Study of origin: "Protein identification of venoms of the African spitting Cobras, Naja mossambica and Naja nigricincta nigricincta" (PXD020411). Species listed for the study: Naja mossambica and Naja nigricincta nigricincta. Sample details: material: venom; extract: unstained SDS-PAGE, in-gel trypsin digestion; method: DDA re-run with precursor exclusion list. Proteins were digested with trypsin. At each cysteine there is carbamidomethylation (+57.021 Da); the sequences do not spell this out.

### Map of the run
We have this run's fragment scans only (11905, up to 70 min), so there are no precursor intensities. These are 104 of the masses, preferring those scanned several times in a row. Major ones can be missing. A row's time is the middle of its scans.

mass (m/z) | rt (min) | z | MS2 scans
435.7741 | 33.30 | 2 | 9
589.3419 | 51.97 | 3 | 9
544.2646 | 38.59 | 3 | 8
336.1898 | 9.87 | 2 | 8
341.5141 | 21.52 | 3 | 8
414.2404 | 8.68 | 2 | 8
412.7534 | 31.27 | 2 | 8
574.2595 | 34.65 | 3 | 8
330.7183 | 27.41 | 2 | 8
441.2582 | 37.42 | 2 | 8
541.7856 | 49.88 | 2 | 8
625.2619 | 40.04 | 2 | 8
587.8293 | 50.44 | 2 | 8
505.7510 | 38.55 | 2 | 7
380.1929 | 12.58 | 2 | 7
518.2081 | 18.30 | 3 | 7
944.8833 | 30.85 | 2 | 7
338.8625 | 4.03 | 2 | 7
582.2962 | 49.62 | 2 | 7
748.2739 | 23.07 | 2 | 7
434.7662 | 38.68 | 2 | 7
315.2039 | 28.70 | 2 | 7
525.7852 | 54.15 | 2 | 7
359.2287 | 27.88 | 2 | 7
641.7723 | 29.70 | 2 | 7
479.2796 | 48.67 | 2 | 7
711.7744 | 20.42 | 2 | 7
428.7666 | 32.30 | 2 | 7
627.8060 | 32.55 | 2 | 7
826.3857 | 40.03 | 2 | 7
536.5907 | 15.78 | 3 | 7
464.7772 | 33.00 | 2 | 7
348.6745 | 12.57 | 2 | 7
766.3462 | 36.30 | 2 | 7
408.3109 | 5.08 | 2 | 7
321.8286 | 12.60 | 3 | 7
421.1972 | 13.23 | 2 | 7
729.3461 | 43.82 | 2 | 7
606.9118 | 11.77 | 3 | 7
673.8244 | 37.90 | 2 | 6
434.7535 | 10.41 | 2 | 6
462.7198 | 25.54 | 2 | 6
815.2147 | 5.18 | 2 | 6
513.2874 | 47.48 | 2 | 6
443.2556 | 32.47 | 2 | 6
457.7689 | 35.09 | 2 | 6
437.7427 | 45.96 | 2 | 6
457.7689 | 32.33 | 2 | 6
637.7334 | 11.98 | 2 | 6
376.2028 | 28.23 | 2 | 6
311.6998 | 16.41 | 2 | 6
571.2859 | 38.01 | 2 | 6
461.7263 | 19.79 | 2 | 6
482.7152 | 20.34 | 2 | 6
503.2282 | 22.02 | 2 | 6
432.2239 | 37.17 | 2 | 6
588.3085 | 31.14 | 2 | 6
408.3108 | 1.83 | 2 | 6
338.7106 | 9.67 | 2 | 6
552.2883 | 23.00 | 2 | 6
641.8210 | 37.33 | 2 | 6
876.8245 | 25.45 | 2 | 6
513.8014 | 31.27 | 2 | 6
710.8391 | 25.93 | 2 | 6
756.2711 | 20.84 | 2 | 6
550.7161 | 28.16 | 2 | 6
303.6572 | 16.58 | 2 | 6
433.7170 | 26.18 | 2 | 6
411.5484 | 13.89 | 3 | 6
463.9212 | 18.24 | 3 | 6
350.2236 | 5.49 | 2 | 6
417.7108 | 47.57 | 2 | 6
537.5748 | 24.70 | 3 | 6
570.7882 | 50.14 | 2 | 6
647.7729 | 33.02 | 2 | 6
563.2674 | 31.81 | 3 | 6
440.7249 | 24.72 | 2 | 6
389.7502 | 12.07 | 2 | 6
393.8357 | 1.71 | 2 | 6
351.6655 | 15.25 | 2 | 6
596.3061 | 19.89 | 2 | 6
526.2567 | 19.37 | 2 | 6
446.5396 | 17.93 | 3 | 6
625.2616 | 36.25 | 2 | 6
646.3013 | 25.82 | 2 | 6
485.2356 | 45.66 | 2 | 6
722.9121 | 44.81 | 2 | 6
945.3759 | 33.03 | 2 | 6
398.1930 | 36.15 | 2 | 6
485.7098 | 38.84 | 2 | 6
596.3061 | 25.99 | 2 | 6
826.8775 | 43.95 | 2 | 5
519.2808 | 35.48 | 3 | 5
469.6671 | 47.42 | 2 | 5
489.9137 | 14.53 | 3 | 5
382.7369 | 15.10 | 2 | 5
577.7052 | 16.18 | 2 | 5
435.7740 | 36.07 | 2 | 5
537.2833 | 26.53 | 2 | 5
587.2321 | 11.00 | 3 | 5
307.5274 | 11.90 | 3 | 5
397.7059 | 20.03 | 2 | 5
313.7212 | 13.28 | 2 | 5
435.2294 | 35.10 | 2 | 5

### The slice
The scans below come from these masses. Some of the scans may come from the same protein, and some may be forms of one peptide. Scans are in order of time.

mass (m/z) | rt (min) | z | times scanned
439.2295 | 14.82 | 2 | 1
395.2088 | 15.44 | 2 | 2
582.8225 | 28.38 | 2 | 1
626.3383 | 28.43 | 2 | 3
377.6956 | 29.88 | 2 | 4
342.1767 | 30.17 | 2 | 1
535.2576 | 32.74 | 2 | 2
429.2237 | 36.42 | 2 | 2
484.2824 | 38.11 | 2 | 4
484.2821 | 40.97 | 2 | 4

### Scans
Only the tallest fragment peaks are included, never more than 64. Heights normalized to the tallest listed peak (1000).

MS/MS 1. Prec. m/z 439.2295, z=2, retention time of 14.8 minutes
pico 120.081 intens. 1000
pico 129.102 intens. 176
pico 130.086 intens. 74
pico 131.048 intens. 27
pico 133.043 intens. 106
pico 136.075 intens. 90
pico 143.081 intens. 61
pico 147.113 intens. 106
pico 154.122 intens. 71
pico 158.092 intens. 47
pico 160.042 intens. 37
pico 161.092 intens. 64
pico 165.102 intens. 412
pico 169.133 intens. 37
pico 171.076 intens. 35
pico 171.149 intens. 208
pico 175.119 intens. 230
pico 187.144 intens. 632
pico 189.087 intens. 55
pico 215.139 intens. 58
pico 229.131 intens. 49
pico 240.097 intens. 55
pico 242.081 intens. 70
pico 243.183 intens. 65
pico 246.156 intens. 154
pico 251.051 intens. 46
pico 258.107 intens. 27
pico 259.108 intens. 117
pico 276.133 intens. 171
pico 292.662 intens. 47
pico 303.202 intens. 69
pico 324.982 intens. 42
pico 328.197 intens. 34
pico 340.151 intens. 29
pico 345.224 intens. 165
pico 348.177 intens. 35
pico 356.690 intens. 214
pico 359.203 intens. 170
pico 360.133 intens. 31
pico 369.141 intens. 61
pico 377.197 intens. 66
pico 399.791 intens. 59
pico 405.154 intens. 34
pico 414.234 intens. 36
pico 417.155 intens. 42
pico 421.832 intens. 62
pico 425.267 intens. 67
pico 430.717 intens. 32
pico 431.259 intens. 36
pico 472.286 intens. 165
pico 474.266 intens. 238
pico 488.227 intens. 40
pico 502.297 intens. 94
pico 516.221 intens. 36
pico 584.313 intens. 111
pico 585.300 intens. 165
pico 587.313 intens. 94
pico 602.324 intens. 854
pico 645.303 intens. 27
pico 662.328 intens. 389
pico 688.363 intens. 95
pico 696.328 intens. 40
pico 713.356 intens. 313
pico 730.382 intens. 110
Sequences that fit: {"FQQEVAR": 0.90}
Assigned peaks: 120.081: F immonium, 158.092: y1-NH3+, 175.119: y1+, 229.131: y2-NH3+, 240.097: internal QE-H2O, 246.156: y2+, 258.107: internal QE, 259.108: b2-NH3+, 276.133: b2+, 292.662: y5-H2O++, 328.197: y3-NH3+, 345.224: y3+, 356.690: y6-H2O++, 430.717: precursor-NH3++, 474.266: y4+, 584.313: y5-H2O+, 585.300: y5-NH3+, 602.324: y5+, 713.356: y6-NH3+, 730.382: y6+

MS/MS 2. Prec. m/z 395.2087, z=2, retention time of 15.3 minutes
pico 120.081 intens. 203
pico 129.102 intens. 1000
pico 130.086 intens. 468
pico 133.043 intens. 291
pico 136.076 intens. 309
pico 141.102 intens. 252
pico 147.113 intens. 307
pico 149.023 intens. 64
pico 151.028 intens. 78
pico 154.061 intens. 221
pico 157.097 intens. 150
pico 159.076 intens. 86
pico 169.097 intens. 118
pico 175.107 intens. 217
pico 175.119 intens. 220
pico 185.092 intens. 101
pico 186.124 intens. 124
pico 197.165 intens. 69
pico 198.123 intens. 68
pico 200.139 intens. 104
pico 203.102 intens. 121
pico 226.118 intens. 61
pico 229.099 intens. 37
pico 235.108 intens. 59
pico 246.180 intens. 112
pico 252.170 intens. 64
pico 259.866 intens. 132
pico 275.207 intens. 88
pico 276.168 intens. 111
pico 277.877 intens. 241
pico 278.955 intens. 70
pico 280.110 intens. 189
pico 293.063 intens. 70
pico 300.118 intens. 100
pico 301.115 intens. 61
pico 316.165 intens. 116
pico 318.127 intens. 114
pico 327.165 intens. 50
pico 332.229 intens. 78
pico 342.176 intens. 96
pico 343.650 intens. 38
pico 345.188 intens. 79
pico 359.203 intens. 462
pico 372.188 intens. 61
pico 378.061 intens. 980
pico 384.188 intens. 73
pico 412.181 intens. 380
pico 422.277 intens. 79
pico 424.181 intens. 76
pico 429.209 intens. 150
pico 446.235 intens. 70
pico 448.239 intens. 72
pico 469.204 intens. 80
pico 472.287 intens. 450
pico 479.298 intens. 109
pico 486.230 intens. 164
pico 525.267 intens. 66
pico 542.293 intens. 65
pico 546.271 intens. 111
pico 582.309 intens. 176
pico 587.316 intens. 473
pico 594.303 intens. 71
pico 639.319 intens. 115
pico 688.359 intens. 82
Sequences that fit: {"TTDLPSR": 0.98}
Source protein: L-amino-acid oxidase (A0A8C6V9N4, Naja naja)
Assigned peaks: 175.107: a2+, 175.119: y1+, 185.092: b2-H2O+, 203.102: b2+, 300.118: b3-H2O+, 318.127: b3+, 342.176: y3-NH3+, 359.203: y3+, 472.287: y4+, 587.316: y5+, 688.359: y6+

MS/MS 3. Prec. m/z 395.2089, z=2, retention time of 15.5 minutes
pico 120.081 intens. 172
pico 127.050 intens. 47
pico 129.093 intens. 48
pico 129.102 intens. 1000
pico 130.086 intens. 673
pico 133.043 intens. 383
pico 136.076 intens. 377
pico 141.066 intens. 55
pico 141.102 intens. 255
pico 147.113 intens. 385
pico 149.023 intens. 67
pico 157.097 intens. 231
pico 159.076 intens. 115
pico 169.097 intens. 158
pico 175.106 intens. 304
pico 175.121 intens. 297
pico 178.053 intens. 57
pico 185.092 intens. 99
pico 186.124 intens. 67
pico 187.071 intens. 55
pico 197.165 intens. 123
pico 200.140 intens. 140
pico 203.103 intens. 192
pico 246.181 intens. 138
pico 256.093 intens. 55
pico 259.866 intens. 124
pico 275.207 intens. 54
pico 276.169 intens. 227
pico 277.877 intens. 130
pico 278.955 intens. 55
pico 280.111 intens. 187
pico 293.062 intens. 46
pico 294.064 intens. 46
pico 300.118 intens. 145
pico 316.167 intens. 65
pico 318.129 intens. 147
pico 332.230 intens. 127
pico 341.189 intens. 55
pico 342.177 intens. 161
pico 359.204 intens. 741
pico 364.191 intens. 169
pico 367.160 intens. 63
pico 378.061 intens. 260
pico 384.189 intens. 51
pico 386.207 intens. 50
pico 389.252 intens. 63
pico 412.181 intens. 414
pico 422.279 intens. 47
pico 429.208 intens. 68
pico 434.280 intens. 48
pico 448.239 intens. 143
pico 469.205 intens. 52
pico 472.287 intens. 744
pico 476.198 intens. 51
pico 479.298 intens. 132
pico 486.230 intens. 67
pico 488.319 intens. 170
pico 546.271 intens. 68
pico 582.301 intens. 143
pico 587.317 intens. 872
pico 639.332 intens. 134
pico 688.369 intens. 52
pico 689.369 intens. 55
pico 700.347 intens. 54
The same precursor as scan 2 and at about the same time. Shared peaks include scan 2's b2+, b3+, y1+, y3+, y4+, y5+ and y6+.
Sequences that fit: {"TTDLPSR": 0.98}
Source protein: L-amino-acid oxidase (A0A8C6V9N4, Naja naja)
Assigned peaks: 175.106: a2+, 175.121: y1+, 185.092: b2-H2O+, 203.103: b2+, 300.118: b3-H2O+, 318.129: b3+, 341.189: y3-H2O+, 342.177: y3-NH3+, 359.204: y3+, 386.207: precursor-H2O++, 472.287: y4+, 587.317: y5+, 688.369: y6+

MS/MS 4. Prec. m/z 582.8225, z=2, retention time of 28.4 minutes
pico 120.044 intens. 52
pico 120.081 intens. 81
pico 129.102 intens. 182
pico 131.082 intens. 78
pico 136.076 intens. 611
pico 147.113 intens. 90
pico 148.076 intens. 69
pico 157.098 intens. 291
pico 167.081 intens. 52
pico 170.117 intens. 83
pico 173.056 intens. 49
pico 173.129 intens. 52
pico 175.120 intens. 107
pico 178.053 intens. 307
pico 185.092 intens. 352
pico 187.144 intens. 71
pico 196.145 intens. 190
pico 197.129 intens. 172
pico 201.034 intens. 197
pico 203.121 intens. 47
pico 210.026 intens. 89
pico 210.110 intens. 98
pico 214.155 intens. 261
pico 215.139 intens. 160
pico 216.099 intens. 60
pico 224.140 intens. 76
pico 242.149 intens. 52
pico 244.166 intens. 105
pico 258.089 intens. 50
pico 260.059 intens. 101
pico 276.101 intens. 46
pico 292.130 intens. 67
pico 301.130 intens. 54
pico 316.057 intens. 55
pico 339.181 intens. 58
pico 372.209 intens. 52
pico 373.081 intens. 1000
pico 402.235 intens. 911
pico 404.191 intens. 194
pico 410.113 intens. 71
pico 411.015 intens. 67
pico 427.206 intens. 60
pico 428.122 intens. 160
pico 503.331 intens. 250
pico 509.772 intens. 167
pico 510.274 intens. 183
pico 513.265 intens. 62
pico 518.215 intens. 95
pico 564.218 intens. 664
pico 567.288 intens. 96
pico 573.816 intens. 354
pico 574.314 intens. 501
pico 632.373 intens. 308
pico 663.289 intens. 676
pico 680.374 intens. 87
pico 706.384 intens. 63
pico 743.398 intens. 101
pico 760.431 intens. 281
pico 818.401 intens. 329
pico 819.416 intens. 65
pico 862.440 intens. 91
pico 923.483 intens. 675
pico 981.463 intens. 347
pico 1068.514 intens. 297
Sequences that fit: {"QLYQESLRK": 0.99}
Source protein: L-amino-acid oxidase (A0A8C6V9N4, Naja naja)
Assigned peaks: 129.102: y1-H2O+, 136.076: Y immonium, 147.113: y1+, 214.155: a2+, 224.140: b2-H2O+, 242.149: b2+, 372.209: y6-NH3++, 503.331: y4+, 509.772: b8++, 510.274: y8-NH3++, 573.816: precursor-H2O++, 574.314: precursor-NH3++, 632.373: y5+, 743.398: y6-NH3+, 760.431: y6+, 862.440: b7+, 923.483: y7+

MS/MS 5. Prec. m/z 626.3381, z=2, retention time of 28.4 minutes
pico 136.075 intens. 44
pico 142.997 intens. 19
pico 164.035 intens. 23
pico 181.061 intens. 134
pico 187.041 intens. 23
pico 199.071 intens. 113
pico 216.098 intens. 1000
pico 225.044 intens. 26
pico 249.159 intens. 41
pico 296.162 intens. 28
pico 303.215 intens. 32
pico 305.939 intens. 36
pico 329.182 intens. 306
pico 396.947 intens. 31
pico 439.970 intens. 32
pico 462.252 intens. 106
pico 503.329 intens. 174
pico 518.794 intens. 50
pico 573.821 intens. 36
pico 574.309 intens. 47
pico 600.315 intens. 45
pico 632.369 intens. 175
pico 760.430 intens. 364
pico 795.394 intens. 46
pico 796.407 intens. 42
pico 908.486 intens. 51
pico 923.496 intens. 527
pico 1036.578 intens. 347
Compared with scan 4, this peptide measures about 87.03 Da heavier. The peaks in common include that scan's y4+, y5+, y6+ and y7+. Shifted by that mass: that scan's b2+ to 329.182 (b3+ here).
Sequences that fit: {"SQLYQESLRK": 0.99}
Source protein: L-amino-acid oxidase (A0A8C6V9N4, Naja naja)
Assigned peaks: 136.075: Y immonium, 199.071: b2-NH3+, 216.098: b2+, 303.215: y2+, 329.182: b3+, 462.252: y7++, 503.329: y4+, 518.794: y8++, 573.821: y9-H2O++, 574.309: y9-NH3++, 632.369: y5+, 760.430: y6+, 923.496: y7+, 1036.578: y8+

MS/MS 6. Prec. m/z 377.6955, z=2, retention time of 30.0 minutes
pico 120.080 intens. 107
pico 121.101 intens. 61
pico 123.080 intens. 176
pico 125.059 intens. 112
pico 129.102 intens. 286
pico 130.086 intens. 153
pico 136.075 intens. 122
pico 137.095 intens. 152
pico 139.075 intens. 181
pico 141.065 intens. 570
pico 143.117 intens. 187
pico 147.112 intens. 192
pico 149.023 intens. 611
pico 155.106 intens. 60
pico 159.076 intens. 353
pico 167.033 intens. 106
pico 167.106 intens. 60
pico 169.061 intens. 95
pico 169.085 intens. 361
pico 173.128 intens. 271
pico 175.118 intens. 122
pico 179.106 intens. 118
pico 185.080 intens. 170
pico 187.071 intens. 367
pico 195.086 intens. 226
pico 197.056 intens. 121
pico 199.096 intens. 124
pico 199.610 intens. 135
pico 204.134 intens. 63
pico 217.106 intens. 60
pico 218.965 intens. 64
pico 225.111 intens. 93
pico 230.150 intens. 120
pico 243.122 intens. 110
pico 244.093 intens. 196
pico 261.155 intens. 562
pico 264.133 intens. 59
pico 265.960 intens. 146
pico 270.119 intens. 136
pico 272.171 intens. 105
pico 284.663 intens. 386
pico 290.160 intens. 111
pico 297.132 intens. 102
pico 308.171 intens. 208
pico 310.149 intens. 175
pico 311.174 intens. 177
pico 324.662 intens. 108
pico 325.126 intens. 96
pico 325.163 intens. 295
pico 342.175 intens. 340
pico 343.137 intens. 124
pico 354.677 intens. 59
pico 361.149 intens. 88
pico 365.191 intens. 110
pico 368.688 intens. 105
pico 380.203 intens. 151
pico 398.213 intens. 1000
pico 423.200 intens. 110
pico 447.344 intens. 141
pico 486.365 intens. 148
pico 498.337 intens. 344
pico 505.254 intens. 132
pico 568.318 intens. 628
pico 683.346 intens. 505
Sequences that fit: {"ADGIHGGK": 0.99}
Source protein: L-amino-acid oxidase (A0A8C6V9N4, Naja naja)
Assigned peaks: 129.102: y1-H2O+, 130.086: y1-NH3+, 147.112: y1+, 159.076: a2+, 169.061: b2-H2O+, 187.071: b2+, 199.610: y4++, 204.134: y2+, 244.093: b3+, 261.155: y3+, 284.663: y6++, 308.171: internal GIH, 342.175: y7++, 365.191: internal GIHG, 368.688: precursor-H2O++, 380.203: y4-H2O+, 398.213: y4+, 423.200: internal DGIH, 568.318: y6+, 683.346: y7+

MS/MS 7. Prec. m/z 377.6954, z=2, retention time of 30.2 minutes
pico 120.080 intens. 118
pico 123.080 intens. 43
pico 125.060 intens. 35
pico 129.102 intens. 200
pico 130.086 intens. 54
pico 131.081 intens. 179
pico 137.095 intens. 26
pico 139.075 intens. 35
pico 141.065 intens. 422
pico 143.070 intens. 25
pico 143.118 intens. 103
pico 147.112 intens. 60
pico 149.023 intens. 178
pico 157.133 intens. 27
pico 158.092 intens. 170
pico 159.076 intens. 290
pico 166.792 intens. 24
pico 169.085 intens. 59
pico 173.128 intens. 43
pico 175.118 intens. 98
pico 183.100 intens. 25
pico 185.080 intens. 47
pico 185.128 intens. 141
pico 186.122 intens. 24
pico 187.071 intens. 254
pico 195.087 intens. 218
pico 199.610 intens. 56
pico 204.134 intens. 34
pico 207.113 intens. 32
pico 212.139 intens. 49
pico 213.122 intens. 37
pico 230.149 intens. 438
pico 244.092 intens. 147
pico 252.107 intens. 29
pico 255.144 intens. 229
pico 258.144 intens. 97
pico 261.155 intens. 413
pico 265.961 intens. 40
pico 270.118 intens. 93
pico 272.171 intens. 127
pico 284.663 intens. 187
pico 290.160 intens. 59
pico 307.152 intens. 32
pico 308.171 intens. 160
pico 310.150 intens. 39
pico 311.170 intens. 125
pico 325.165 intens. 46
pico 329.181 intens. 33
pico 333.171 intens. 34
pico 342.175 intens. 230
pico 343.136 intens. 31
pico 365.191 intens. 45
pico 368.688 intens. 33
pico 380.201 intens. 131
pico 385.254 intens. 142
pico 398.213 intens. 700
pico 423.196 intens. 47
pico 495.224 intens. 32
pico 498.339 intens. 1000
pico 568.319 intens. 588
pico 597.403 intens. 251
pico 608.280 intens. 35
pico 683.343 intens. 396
Same precursor as scan 6 and at about the same time. Recurring here: that scan's y2+, y3+, y4+, y4++, y6+, y6++, y7+ and y7++.
Sequences that fit: {"ADGIHGGK": 0.99}
Source protein: L-amino-acid oxidase (A0A8C6V9N4, Naja naja)
Assigned peaks: 129.102: y1-H2O+, 130.086: y1-NH3+, 147.112: y1+, 159.076: a2+, 186.122: y2-H2O+, 187.071: b2+, 199.610: y4++, 204.134: y2+, 244.092: b3+, 252.107: internal HGG, 261.155: y3+, 284.663: y6++, 308.171: internal GIH, 333.171: y7-H2O++, 342.175: y7++, 365.191: internal GIHG, 368.688: precursor-H2O++, 380.201: y4-H2O+, 398.213: y4+, 423.196: internal DGIH, 568.319: y6+, 608.280: b7+, 683.343: y7+

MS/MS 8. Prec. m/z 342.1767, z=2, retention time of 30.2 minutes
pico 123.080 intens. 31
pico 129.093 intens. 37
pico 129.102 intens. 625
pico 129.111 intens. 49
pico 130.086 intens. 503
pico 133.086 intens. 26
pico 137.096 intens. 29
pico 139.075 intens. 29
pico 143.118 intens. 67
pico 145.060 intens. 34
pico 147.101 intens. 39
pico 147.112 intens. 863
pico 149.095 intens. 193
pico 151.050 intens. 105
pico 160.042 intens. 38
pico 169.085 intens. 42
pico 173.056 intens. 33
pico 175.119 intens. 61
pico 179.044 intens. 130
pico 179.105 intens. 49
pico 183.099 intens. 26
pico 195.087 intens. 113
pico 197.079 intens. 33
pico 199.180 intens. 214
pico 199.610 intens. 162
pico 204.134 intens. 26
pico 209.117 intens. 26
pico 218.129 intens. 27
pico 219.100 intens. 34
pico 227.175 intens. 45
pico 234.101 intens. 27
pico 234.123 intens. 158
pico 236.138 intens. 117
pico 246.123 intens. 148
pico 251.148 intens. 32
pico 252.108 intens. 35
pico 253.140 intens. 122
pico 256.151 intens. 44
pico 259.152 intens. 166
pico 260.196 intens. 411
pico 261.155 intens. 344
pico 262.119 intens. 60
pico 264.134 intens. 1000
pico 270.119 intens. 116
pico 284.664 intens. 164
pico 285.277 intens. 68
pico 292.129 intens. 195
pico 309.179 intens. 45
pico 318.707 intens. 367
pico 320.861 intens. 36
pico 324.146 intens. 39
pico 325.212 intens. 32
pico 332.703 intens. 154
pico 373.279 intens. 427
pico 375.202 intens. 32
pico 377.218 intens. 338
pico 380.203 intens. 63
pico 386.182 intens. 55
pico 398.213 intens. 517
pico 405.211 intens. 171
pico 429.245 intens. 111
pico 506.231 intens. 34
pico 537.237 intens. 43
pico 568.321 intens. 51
Against scan 7, this peptide measures about 71.04 Da lighter. The peaks in common include scan 7's y1+, y2+, y3+, y4+, y4++, y6+ and y6++. Moved by the same mass: scan 7's b3+ to 173.056 (b2+ here), b7+ to 537.237 (b6+ here).
Sequences that fit: {"DGIHGGK": 0.99}
Source protein: L-amino-acid oxidase (A0A8C6V9N4, Naja naja)
Assigned peaks: 129.102: y1-H2O+, 130.086: y1-NH3+, 145.060: a2+, 147.112: y1+, 173.056: b2+, 199.610: y4++, 204.134: y2+, 252.108: internal HGG, 256.151: y5++, 261.155: y3+, 284.664: y6++, 380.203: y4-H2O+, 398.213: y4+, 537.237: b6+, 568.321: y6+

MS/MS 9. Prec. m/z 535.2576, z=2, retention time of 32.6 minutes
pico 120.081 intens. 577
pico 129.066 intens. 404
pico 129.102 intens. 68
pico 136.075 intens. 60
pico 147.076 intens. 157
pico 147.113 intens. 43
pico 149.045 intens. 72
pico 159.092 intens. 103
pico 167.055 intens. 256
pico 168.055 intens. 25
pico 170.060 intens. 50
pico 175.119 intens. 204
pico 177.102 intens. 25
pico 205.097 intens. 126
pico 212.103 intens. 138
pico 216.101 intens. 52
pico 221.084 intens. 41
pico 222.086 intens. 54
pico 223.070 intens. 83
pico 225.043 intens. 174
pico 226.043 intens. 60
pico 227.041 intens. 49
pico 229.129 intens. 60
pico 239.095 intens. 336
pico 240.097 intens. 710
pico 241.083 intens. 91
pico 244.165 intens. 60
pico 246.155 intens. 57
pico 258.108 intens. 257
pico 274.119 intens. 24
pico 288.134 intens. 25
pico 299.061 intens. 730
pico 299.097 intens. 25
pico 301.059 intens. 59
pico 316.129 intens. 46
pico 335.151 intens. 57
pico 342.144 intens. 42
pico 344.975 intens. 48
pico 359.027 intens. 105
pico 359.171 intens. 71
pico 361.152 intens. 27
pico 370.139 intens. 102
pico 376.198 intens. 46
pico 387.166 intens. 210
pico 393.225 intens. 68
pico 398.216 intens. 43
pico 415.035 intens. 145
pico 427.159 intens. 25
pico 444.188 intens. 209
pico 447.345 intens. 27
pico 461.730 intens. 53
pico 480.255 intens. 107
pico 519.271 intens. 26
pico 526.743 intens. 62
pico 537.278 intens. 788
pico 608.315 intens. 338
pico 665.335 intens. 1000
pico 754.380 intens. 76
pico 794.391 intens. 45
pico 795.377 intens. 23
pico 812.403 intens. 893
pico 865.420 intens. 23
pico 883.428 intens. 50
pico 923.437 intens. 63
Compared with scan 6, this peptide measures about 315.12 Da heavier. Shared peaks include that scan's y1+ and y4+. Moved by the same mass: that scan's y6+ to 883.428 (y9+ here).
Sequences that fit: {"WEADGIHGGK": 0.98}
Source protein: L-amino-acid oxidase (A0A8C6V9N4, Naja naja)
Assigned peaks: 129.102: y1-H2O+, 147.113: y1+, 159.092: W immonium, 288.134: a2+, 316.129: b2+, 359.171: a3+, 387.166: b3+, 398.216: y4+, 526.743: precursor-NH3++, 665.335: y7-H2O+, 754.380: y8+, 865.420: y9-H2O+, 883.428: y9+

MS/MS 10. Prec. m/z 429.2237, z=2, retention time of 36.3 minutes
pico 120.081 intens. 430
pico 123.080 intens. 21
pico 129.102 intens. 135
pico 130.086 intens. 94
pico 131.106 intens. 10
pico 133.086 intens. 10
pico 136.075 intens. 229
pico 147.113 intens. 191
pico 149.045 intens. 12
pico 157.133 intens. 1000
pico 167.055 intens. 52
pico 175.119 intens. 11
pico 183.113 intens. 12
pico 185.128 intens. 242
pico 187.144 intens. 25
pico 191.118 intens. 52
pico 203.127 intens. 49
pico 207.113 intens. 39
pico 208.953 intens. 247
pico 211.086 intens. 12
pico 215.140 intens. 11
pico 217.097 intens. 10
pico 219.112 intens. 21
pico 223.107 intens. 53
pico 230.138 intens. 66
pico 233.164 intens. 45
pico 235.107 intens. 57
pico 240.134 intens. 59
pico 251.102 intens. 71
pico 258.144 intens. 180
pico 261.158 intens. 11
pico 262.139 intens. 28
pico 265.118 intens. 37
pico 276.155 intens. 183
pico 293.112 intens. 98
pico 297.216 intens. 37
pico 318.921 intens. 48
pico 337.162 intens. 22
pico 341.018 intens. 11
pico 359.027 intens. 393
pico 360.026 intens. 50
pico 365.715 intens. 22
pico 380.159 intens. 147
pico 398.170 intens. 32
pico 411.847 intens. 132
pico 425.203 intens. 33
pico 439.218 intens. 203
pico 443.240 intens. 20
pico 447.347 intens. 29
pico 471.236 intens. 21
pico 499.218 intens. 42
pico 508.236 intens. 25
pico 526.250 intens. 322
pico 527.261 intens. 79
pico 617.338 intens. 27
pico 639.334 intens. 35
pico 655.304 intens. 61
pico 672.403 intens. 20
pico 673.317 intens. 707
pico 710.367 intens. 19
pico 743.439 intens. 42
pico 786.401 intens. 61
Sequences that fit: {"ALFSYEK": 0.99}
Source protein: L-amino-acid oxidase (A0A8C6V9N4, Naja naja)
Assigned peaks: 120.081: F immonium, 129.102: y1-H2O+, 130.086: y1-NH3+, 136.075: Y immonium, 147.113: y1+, 157.133: a2+, 185.128: b2+, 207.113: internal FS-CO, 217.097: internal FS-H2O, 223.107: internal SY-CO, 233.164: internal LF-CO, 235.107: internal FS, 251.102: internal SY, 258.144: y2-H2O+, 261.158: internal LF, 265.118: internal YE-CO, 276.155: y2+, 293.112: internal YE, 337.162: y5++, 380.159: internal FSY-H2O, 398.170: internal FSY, 439.218: y3+, 508.236: y4-H2O+, 526.250: y4+, 655.304: y5-H2O+, 673.317: y5+, 786.401: y6+

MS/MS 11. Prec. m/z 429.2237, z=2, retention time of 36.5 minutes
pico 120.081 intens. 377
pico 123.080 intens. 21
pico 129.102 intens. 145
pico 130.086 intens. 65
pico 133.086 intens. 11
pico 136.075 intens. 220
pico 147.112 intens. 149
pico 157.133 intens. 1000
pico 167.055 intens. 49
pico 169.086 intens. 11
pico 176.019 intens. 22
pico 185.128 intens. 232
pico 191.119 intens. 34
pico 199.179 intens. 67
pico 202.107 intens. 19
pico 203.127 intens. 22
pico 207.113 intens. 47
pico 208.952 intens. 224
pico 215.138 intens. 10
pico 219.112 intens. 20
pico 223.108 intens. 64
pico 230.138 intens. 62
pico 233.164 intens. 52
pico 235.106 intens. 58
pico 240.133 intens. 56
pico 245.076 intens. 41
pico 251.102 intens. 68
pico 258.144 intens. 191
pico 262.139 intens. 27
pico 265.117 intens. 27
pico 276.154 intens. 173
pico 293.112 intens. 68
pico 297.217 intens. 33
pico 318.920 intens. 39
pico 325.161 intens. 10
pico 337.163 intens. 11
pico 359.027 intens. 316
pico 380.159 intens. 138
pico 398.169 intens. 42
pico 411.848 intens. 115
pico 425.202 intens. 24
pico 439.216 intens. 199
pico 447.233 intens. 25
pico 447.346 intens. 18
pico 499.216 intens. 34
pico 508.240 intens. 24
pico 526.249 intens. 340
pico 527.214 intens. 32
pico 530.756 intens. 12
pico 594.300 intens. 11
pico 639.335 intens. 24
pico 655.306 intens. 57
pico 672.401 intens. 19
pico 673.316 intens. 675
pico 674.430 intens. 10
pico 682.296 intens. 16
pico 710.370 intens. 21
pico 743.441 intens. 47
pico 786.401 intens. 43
Same precursor as scan 10 and at about the same time. The peaks in common include scan 10's b2+, y1+, y2+, y3+, y4+, y5+, y5++ and y6+.
Sequences that fit: {"ALFSYEK": 0.99}
Source protein: L-amino-acid oxidase (A0A8C6V9N4, Naja naja)
Assigned peaks: 120.081: F immonium, 129.102: y1-H2O+, 130.086: y1-NH3+, 136.075: Y immonium, 147.112: y1+, 157.133: a2+, 185.128: b2+, 207.113: internal FS-CO, 223.108: internal SY-CO, 235.106: internal FS, 251.102: internal SY, 258.144: y2-H2O+, 265.117: internal YE-CO, 276.154: y2+, 293.112: internal YE, 337.163: y5++, 380.159: internal FSY-H2O, 398.169: internal FSY, 439.216: y3+, 508.240: y4-H2O+, 526.249: y4+, 527.214: internal FSYE, 655.306: y5-H2O+, 673.316: y5+, 786.401: y6+

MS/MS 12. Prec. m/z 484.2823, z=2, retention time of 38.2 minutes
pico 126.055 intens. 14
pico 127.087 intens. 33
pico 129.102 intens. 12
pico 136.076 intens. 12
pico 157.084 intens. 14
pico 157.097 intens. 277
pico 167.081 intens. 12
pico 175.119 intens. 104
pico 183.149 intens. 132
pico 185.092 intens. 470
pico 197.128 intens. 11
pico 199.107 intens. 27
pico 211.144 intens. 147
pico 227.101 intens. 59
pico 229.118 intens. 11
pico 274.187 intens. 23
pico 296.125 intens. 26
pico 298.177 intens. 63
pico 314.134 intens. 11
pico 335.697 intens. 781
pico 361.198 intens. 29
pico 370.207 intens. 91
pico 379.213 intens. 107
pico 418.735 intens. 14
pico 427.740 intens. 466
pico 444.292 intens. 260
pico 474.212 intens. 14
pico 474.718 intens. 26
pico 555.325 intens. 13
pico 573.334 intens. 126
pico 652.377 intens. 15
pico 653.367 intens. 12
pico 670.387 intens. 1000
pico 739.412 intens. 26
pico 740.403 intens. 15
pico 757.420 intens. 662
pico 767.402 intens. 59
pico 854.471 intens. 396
Sequences that fit: {"LPSPGQQLK": 0.99}
Source protein: BARX homeobox 2 (BARX2, A0A8C6XCL1, Naja naja)
Assigned peaks: 129.102: y1-H2O+, 157.097: internal PS-CO, 167.081: internal PS-H2O, 183.149: a2+, 185.092: internal PS, 211.144: b2+, 298.177: b3+, 335.697: y6++, 370.207: y7-H2O++, 379.213: y7++, 418.735: y8-H2O++, 427.740: y8++, 573.334: y5+, 653.367: y6-NH3+, 670.387: y6+, 739.412: y7-H2O+, 757.420: y7+, 854.471: y8+

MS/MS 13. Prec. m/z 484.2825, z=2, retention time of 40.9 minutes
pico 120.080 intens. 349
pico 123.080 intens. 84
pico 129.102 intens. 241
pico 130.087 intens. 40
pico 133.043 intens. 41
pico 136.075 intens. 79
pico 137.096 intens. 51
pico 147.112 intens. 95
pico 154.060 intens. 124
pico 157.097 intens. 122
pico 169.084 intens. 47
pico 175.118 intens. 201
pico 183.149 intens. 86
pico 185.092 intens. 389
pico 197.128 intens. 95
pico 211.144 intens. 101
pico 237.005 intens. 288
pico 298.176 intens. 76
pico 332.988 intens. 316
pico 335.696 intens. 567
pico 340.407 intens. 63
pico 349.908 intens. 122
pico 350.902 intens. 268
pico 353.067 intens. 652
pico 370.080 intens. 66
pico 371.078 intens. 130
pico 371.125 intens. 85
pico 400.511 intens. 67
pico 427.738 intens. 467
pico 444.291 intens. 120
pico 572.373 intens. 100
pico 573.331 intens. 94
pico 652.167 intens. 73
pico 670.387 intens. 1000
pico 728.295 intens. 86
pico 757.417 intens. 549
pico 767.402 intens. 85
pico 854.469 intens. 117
The same precursor as scan 12, but 3 min later. The peaks in common include that scan's b2+, b3+, y5+, y6+, y6++, y7+, y8+ and y8++.
Sequences that fit: {"LPSPGQQLK": 0.99}
Source protein: BARX homeobox 2 (BARX2, A0A8C6XCL1, Naja naja)
Assigned peaks: 129.102: y1-H2O+, 130.087: y1-NH3+, 147.112: y1+, 157.097: internal PS-CO, 183.149: a2+, 185.092: internal PS, 211.144: b2+, 298.176: b3+, 335.696: y6++, 427.738: y8++, 573.331: y5+, 670.387: y6+, 757.417: y7+, 854.469: y8+

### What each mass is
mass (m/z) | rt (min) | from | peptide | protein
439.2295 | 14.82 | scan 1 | FQQEVAR | -
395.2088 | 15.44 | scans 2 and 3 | TTDLPSR | L-amino-acid oxidase (A0A8C6V9N4)
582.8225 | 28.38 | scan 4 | QLYQESLRK | L-amino-acid oxidase (A0A8C6V9N4)
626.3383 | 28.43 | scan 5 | SQLYQESLRK | L-amino-acid oxidase (A0A8C6V9N4)
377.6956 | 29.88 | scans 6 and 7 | ADGIHGGK | L-amino-acid oxidase (A0A8C6V9N4)
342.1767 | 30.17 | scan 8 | DGIHGGK | L-amino-acid oxidase (A0A8C6V9N4)
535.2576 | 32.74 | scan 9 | WEADGIHGGK | L-amino-acid oxidase (A0A8C6V9N4)
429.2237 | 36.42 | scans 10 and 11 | ALFSYEK | L-amino-acid oxidase (A0A8C6V9N4)
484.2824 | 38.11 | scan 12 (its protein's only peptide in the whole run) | LPSPGQQLK | BARX2 (rests on one peptide)
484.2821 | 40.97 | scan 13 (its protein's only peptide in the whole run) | LPSPGQQLK | BARX2 (rests on one peptide)

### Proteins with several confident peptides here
- Scans 2, 3, 4, 5, 6, 7, 8, 9, 10 and 11: 7 peptides of L-amino-acid oxidase (A0A8C6V9N4, Naja naja). These scans cover residues 173-182, 244-250, 353-362 and 364-370 of its 514 residues.